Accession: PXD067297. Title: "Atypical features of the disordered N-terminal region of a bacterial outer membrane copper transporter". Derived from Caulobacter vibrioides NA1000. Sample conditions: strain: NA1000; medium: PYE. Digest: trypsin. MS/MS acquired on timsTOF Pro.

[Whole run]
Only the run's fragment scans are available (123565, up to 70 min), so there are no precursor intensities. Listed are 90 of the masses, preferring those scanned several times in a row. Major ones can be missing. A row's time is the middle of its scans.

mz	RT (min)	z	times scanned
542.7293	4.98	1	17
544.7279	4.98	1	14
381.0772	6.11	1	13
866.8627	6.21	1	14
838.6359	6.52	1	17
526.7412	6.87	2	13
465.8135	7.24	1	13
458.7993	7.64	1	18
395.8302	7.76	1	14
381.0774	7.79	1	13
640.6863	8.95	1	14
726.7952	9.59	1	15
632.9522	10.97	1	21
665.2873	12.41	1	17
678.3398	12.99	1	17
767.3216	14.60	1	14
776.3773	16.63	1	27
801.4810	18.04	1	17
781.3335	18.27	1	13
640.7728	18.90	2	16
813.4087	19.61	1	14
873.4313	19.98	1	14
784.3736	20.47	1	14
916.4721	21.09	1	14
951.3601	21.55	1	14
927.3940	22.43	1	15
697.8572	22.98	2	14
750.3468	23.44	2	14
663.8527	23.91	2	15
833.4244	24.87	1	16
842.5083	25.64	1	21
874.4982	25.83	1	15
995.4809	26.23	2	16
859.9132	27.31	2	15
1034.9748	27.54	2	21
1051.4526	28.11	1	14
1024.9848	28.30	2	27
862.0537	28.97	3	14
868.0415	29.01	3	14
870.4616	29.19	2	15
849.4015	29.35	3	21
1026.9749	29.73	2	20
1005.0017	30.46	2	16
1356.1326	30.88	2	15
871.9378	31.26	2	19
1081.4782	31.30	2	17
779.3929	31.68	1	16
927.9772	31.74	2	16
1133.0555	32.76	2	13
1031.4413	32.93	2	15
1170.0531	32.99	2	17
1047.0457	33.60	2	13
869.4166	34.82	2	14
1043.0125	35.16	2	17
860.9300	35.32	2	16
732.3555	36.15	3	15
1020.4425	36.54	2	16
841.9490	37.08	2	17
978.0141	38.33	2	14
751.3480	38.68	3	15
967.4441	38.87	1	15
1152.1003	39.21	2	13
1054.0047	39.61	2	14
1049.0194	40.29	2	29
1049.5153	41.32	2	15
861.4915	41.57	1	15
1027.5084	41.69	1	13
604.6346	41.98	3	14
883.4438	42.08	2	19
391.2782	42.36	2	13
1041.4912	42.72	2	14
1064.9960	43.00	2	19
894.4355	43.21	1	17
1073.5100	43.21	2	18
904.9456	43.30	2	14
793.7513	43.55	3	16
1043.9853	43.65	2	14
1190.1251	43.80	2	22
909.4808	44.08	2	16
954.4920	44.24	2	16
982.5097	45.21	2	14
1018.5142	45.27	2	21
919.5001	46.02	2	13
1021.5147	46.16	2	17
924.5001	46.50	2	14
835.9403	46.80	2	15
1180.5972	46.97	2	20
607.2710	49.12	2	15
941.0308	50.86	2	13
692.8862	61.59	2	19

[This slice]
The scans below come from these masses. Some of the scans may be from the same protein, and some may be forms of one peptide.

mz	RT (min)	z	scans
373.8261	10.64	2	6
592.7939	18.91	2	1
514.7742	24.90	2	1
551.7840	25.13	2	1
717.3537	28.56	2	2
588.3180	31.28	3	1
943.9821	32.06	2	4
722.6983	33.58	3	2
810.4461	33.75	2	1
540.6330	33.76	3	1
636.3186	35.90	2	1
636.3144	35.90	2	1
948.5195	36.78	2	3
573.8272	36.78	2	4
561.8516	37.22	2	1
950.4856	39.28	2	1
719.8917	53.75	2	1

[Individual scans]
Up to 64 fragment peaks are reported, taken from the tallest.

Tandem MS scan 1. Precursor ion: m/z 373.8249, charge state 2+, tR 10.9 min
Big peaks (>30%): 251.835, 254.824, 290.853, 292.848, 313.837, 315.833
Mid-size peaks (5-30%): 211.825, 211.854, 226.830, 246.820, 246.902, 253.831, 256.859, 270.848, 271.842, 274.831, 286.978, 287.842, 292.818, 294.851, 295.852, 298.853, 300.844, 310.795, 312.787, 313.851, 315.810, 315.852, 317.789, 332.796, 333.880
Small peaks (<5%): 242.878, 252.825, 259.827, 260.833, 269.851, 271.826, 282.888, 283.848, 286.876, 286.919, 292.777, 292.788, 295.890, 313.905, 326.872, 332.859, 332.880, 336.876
Sequence: unassigned

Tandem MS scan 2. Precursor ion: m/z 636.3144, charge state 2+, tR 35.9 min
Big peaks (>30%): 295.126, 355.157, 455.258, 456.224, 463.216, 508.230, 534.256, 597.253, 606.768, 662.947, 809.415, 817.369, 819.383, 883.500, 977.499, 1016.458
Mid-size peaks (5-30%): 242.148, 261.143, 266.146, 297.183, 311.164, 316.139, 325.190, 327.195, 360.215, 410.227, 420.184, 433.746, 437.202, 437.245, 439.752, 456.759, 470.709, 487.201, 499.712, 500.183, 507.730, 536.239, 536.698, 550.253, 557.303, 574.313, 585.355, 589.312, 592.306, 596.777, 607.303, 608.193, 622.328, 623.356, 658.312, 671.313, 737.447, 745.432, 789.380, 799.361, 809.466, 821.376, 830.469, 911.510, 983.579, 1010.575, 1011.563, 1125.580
Sequence: VNLQPADAPAFE - 80%
Source protein: 4-diphosphocytidyl-2-C-methyl-D-erythritol kinase (ispE, B8H510), if the peptide is right
Fragment annotation:
y2 295.126
y4 463.216
y5 534.256
y8 817.369
b4 455.258
b6 623.356
b8 809.415
b10 977.499
y8-H2O 799.361
b4-H2O 437.245
int(PADA) 355.157

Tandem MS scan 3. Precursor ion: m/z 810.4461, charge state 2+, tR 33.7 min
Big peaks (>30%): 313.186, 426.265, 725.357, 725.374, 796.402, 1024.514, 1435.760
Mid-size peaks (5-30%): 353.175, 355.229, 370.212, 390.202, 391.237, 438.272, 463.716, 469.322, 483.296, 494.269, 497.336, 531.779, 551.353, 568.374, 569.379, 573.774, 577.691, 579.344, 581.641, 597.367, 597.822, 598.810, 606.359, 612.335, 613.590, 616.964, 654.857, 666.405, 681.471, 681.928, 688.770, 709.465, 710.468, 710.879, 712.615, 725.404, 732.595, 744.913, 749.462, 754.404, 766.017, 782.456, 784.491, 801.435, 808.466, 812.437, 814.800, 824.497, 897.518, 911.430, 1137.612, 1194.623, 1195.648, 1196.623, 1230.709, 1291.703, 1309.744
Sequence: LAQLGLLDAPHTSAGR - 99%
Source protein: Heat-inducible transcription repressor HrcA (hrcA, B8GXP3)
Fragment annotation:
y4 390.202
y7 725.374
y8 796.402
y9 911.430
y10 1024.514
y11 1137.612
y12 1194.623
y12^2 597.822
y14 1435.760
b3 313.186
b4 426.265
b5 483.296
b7 709.465
b8 824.497
y15-H2O^2 744.913
b6-NH3 579.344
precursor-H2O^2 801.435

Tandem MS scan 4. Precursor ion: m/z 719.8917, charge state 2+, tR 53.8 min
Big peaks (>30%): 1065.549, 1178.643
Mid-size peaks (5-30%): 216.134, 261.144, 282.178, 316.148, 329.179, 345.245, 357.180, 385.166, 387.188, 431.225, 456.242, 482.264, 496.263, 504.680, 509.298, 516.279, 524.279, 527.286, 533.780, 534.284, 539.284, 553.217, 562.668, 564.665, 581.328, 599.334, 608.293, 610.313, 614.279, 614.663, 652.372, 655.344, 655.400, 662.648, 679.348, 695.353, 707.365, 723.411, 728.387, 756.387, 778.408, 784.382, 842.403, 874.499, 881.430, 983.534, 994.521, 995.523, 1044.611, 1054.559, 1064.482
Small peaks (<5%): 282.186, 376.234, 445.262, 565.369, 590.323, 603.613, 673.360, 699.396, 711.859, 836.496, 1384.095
Sequence: LGDAVAAGEPLALIE - 99%
Source protein: Nickel-cobalt-cadmium resistance protein NccB (CCNA_02807, A0A0H3CAR8)
Fragment annotation:
y2 261.144
y4 445.262
y6 655.400
y10 983.534
b4 357.180
b5 456.242
b6 527.286
b8 655.344
b9 784.382
b10 881.430
b11 994.521
b12 1065.549
b13 1178.643
a4 329.179
a9 756.387

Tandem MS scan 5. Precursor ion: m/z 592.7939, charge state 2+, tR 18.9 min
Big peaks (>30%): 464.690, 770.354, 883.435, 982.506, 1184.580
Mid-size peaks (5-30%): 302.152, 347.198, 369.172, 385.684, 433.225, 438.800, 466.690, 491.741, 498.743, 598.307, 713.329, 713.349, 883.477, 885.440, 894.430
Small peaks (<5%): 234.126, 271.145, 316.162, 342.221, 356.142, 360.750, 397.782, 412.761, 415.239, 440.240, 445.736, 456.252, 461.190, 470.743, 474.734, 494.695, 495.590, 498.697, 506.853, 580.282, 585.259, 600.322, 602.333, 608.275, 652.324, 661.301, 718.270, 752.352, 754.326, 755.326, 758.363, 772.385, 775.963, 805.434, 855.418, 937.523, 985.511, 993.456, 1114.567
Sequence: AMVLGDGGHATR - 99%
Source protein: FtsZ-localized protein C (fzlC, A0A0H3C3S1)
Fragment annotation:
y3 347.198
y6 598.307
y7 713.329
y8 770.354
y8^2 385.684
y9 883.435
y10 982.506
b3 302.152
b4 415.239
y8-H2O 752.352
y9-H2O^2 433.225
precursor 1184.580

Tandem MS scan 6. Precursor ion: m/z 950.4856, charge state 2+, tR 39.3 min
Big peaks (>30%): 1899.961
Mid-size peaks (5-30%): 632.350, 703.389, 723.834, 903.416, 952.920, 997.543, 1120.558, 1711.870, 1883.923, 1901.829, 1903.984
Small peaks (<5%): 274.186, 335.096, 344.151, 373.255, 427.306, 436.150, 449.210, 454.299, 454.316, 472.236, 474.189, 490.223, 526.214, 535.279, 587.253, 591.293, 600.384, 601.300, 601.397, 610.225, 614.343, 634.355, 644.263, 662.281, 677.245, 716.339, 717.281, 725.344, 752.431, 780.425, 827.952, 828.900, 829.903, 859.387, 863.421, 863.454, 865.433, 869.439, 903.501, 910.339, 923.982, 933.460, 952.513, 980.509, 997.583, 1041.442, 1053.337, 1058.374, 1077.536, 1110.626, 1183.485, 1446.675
Sequence: TSGPFGDQIPAGGDNLVVR - 90%
Source protein: 4-diphosphocytidyl-2-C-methyl-D-erythritol kinase (ispE, B8H510)
Fragment annotation:
y2 274.186
y3 373.255
y5 600.384
y10 997.543
y11 1110.626
y17 1711.870
b5 490.223
b7 662.281
b9 903.416
y10-NH3 980.509
b7-H2O 644.263
precursor 1899.961

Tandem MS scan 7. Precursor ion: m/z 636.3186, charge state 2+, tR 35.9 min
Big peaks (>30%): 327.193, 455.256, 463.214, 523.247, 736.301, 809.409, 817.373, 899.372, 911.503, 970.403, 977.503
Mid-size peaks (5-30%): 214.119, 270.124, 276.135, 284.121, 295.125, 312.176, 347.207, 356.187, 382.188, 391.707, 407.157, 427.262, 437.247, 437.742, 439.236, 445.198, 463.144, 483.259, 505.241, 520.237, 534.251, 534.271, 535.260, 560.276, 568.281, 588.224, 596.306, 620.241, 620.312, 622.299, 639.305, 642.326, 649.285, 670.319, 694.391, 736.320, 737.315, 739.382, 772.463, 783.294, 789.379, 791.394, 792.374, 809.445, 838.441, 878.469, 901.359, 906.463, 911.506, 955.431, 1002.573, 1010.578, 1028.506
Sequence: VNLQPADAPAFE - 99%
Source protein: 4-diphosphocytidyl-2-C-methyl-D-erythritol kinase (ispE, B8H510)
Fragment annotation:
y2 295.125
y4 463.214
y5 534.251
y6 649.285
y8 817.373
b2 214.119
b4 455.256
b8 809.409
b9 906.463
b10 977.503
y4-H2O 445.198
b4-H2O 437.247
b8-H2O 791.394
b8-NH3 792.374
a4 427.262
a9 878.469
int(PAD) 284.121
int(PADAPA) 523.247

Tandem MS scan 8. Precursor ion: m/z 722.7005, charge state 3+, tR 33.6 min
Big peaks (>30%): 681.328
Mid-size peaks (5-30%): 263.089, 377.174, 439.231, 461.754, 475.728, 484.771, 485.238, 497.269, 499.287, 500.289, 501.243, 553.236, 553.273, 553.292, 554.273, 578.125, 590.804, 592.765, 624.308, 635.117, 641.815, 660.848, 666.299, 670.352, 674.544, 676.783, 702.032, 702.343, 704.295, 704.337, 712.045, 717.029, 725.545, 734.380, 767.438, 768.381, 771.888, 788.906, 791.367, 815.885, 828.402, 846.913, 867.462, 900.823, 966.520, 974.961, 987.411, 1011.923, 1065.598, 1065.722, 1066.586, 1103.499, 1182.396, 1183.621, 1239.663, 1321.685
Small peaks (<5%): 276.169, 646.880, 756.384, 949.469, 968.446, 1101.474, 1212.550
Sequence: ALDAKPGDVVVDGTFGAGGYTR - 99%
Source protein: Ribosomal RNA small subunit methyltransferase H (rsmH, B8H0A2)
Fragment annotation:
y2 276.169
y3 439.231
y5 553.273
y6 624.308
y7 681.328
y8 828.402
y11 1101.474
b5 499.287
b8 768.381
b9 867.462
b10 966.520
b11 1065.598
b12^2 590.804
b16^2 771.888
y10-H2O 968.446
y13-NH3^2 641.815
b14-NH3 1321.685
b14-H2O^2 660.848
b15-H2O^2 734.380
precursor-NH3^3 717.029

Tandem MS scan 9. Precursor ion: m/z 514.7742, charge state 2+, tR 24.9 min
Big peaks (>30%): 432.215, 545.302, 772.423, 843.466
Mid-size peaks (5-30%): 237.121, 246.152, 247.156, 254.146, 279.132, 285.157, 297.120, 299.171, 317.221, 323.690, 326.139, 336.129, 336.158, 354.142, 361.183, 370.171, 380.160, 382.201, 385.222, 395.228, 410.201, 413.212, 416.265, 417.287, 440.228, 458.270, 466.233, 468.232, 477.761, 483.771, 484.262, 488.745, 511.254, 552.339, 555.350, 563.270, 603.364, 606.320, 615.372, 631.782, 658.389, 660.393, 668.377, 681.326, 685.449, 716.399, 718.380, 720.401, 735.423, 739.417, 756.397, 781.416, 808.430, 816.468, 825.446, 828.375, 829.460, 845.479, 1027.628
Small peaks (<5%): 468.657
Sequence: GQANLLADAR - 99%
Source protein: Heat-inducible transcription repressor HrcA (hrcA, B8GXP3)
Fragment annotation:
y2 246.152
y3 361.183
y4 432.215
y5 545.302
y6 658.389
y7 772.423
y8 843.466
b7 668.377
y8-H2O 825.446
y9-NH3^2 477.761
b4-NH3 354.142
b5-H2O 466.233
int(ANL) 299.171

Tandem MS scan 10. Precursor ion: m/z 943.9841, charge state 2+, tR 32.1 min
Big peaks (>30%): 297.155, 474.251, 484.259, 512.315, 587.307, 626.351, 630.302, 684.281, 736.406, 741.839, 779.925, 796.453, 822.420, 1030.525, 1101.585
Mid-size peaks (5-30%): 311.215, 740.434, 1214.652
Sequence: GQANLLADARAREDIDR isolated at M+3 - 45% / GQAN(deam)LLADARAREDIDR isolated at M+2 - 5% / GQ(deam)ANLLADARAREDIDR isolated at M+2 - 5%
A deamidated peptide is hard to tell from a heavier isotope of the unmodified one.
Source protein: Heat-inducible transcription repressor HrcA (hrcA, B8GXP3), if the peptide is right
Fragment annotation for the leading candidate:
y8 1030.525
y9 1101.585
b5 484.259

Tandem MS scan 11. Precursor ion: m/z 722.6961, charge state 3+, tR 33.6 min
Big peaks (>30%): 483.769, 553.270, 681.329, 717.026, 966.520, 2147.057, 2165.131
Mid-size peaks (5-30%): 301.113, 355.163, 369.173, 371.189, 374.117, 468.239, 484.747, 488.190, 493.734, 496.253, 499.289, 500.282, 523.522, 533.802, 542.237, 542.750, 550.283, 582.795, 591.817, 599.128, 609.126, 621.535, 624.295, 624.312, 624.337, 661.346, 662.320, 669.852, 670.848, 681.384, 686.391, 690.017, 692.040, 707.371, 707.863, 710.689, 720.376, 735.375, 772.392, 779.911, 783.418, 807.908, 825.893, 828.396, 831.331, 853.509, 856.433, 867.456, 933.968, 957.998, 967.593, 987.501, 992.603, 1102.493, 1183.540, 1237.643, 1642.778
The same precursor as scan 8 and at about the same time. The peaks in common include that scan's b5, b9, b10, y5, y6, y7 and y8.
Sequence: ALDAKPGDVVVDGTFGAGGYTR - 99%
Source protein: Ribosomal RNA small subunit methyltransferase H (rsmH, B8H0A2)
Fragment annotation:
y4 496.253
y5 553.270
y6 624.312
y7 681.329
y8 828.396
y10^2 493.734
y19^2 933.968
b4 371.189
b5 499.289
b9 867.456
b10 966.520
b10^2 483.769
b13 1237.643
b14^2 669.852
y11-H2O^2 542.237
y12-NH3 1183.540
y17-NH3^2 825.893
b14-NH3^2 661.346
b21-H2O^2 987.501
precursor-NH3^3 717.026
int(PGDV) 369.173

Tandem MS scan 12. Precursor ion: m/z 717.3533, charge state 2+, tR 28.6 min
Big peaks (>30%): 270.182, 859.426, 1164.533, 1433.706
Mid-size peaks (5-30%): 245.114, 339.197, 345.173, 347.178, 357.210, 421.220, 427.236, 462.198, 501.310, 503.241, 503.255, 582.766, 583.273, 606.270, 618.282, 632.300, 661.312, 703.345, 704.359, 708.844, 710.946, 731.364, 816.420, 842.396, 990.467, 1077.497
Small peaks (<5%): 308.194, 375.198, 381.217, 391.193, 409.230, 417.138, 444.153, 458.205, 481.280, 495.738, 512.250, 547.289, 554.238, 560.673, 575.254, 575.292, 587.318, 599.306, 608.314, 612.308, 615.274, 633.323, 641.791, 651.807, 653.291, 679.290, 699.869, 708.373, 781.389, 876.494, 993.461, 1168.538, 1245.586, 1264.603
Sequence: LGVSSMQLDQAER - 99%
Source protein: Ribosomal RNA small subunit methyltransferase H (rsmH, B8H0A2)
Fragment annotation:
y3 375.198
y4 503.255
y5 618.282
y6 731.364
y7 859.426
y8 990.467
y8^2 495.738
y9 1077.497
y10 1164.533
y10^2 582.766
y11^2 632.300
b3 270.182
b4 357.210
b6 575.292
b7 703.345
b8 816.420
y7-NH3 842.396
y7-H2O^2 421.220
y11-H2O 1245.586
y12-H2O^2 651.807
b4-H2O 339.197
a6 547.289
precursor-NH3^2 708.844
precursor 1433.706

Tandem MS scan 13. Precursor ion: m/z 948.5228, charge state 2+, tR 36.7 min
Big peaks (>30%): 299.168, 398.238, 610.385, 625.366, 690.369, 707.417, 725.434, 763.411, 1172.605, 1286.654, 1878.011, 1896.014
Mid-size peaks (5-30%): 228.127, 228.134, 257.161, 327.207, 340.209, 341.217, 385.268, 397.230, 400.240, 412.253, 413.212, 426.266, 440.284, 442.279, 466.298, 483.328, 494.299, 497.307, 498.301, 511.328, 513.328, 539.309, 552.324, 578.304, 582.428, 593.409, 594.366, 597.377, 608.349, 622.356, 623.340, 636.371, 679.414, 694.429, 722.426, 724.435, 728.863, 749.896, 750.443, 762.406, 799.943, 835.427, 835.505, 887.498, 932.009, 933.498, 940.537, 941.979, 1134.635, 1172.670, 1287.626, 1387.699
Sequence: LNAVLVNPGAPSPTGAVYR - 75%
Source protein: 4-diphosphocytidyl-2-C-methyl-D-erythritol kinase (ispE, B8H510), if the peptide is right
Fragment annotation:
y7 763.411
y12 1172.605
y13 1286.654
y15^2 749.896
b2 228.134
b3 299.168
b4 398.238
b5 511.328
b6 610.385
b7 724.435
y12-NH3^2 578.304
b5-NH3 494.299
b7-NH3 707.417
a5 483.328

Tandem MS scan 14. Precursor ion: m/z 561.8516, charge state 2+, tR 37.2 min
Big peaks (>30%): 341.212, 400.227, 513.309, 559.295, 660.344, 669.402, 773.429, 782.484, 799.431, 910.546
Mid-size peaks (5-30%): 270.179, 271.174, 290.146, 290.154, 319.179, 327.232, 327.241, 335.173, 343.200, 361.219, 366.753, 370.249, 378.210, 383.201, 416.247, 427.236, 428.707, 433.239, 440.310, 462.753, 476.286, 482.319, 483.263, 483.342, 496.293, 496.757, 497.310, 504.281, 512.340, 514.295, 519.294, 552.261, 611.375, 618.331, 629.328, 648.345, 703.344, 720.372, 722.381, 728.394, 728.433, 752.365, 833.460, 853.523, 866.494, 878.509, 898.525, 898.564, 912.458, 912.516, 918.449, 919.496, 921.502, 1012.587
Sequence: VLGAIGVIGPAR - 99%
Source protein: Heat-inducible transcription repressor HrcA (hrcA, B8GXP3)
Fragment annotation:
y3 343.200
y4 400.227
y5 513.309
y7 669.402
y8 782.484
y9 853.523
y10 910.546
b3 270.179
b4 341.212
y4-NH3 383.201
y5-NH3 496.293

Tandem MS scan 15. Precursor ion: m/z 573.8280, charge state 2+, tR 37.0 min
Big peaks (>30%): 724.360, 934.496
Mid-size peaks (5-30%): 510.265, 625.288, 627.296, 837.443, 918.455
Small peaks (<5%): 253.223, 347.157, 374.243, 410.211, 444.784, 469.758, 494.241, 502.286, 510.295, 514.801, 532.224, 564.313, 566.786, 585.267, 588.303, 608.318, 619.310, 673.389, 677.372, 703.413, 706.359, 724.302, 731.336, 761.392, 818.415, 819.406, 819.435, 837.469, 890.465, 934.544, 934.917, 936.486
Sequence: VIPLVDYTAR - 99%
Source protein: Heat-inducible transcription repressor HrcA (hrcA, B8GXP3)
Fragment annotation:
y4 510.265
y5 625.288
y6 724.360
y7 837.443
y8 934.496
y7-H2O 819.435
int(PLVDY) 588.303

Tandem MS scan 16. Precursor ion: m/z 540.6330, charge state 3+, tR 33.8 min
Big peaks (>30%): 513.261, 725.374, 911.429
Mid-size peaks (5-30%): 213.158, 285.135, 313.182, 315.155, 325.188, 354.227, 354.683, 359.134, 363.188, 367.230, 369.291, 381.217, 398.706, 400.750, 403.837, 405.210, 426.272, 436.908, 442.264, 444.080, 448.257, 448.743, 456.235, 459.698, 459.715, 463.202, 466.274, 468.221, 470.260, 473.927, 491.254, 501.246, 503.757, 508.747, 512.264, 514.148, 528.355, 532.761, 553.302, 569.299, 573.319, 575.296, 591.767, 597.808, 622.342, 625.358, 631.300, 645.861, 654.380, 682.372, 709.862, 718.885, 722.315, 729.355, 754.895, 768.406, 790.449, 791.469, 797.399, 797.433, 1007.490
The same neutral mass as scan 3, at another charge and at about the same time. The peaks in common include scan 3's b3, b4, y7, y9 and y12^2.
Sequence: LAQLGLLDAPHTSAGR - 90%
Source protein: Heat-inducible transcription repressor HrcA (hrcA, B8GXP3)
Fragment annotation:
y5 491.254
y7 725.374
y7^2 363.188
y8^2 398.706
y9 911.429
y11^2 569.299
y12^2 597.808
b3 313.182
b4 426.272
y10-NH3 1007.490
y10-H2O^2 503.757
y14-NH3^2 709.862
b5-NH3 466.274

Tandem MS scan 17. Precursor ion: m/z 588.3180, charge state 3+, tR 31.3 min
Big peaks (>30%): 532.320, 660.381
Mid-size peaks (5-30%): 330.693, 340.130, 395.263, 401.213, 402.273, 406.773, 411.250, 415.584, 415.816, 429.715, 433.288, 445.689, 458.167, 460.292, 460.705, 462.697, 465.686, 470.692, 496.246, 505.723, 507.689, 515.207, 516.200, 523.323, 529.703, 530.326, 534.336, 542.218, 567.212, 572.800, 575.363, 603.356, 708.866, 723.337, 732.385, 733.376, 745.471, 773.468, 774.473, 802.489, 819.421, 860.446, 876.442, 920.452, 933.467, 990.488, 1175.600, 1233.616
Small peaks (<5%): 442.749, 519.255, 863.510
Sequence: HLPIAAGLGGGSSDAGAALK - 99%
Source protein: 4-diphosphocytidyl-2-C-methyl-D-erythritol kinase (ispE, B8H510)
Fragment annotation:
y4 402.273
y6 530.326
y8 732.385
y9 819.421
y10 876.442
y11 933.467
y12 990.488
b5 532.320
b6 603.356
b7 660.381
b7^2 330.693
b8 773.468
b14 1233.616
y9-H2O^2 401.213
y10-H2O^2 429.715
a6 575.363
a8 745.471
int(LPIA) 395.263
int(PIAAGL) 523.323

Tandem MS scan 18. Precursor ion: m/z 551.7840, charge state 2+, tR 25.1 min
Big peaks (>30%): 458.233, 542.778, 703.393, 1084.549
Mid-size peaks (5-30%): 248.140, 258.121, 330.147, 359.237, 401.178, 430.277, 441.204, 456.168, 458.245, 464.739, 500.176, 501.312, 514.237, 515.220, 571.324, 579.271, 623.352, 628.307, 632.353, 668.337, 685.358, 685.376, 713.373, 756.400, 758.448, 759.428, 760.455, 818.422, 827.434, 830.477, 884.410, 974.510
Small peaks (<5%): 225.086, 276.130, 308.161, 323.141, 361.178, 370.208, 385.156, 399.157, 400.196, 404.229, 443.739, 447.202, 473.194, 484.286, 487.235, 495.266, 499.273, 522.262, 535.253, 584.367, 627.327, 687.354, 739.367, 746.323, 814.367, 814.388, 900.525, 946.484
Sequence: QFAANLPADR - 99%
Source protein: Ribosomal RNA small subunit methyltransferase H (rsmH, B8H0A2)
Fragment annotation:
y3 361.178
y4 458.233
y5 571.324
y6 685.358
y7 756.400
y8 827.434
y9 974.510
b2 276.130
y4-NH3 441.204
y6-NH3 668.337
y7-NH3 739.367
b2-H2O 258.121
b3-NH3 330.147
b4-H2O 400.196
b4-NH3 401.178
b5-H2O 514.237
b5-NH3 515.220
b6-H2O 627.327
b6-NH3 628.307
a2 248.140
precursor-H2O^2 542.778
int(AANL) 370.208
Looks chimeric with: ASQDAMAALAR [z=2] - y3 359.237, y4 430.277, b5 473.194, y5 501.312, y6 632.353, y7 703.393

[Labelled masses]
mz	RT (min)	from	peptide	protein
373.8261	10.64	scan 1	unlabelled	-
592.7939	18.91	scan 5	AMVLGDGGHATR	fzlC
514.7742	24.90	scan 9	GQANLLADAR	hrcA
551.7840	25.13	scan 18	QFAANLPADR	rsmH
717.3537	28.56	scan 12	LGVSSMQLDQAER	rsmH
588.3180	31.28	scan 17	HLPIAAGLGGGSSDAGAALK	ispE
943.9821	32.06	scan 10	GQANLLADARAREDIDR isolated at M+3 (only a guess)	hrcA, if the peptide is right
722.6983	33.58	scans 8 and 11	ALDAKPGDVVVDGTFGAGGYTR	rsmH
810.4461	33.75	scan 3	LAQLGLLDAPHTSAGR	hrcA
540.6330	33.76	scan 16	LAQLGLLDAPHTSAGR	hrcA
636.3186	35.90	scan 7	VNLQPADAPAFE	ispE
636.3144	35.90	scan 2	VNLQPADAPAFE (uncertain)	ispE, if the peptide is right
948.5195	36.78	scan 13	LNAVLVNPGAPSPTGAVYR (uncertain)	ispE, if the peptide is right
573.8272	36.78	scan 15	VIPLVDYTAR	hrcA
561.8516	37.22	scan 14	VLGAIGVIGPAR	hrcA
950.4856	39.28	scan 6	TSGPFGDQIPAGGDNLVVR	ispE
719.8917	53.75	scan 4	LGDAVAAGEPLALIE	Nickel-cobalt-cadmium resistance protein NccB (A0A0H3CAR8)

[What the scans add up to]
- Scans 3, 9, 14, 15 and 16: 4 peptides of Heat-inducible transcription repressor HrcA (hrcA, B8GXP3). These scans cover residues 64-79, 251-260, 324-335 and 341-350 of its 358 residues. Scan 10 may belong here too.
- Scans 6, 7 and 17: 3 peptides of 4-diphosphocytidyl-2-C-methyl-D-erythritol kinase (ispE, B8H510). These scans cover residues 41-71 and 94-113 of its 290 residues. Scans 2 and 13 may belong here too.
- Scans 8, 11, 12 and 18: 3 peptides of Ribosomal RNA small subunit methyltransferase H (rsmH, B8H0A2). These scans cover residues 17-38, 58-67 and 94-106 of its 311 residues.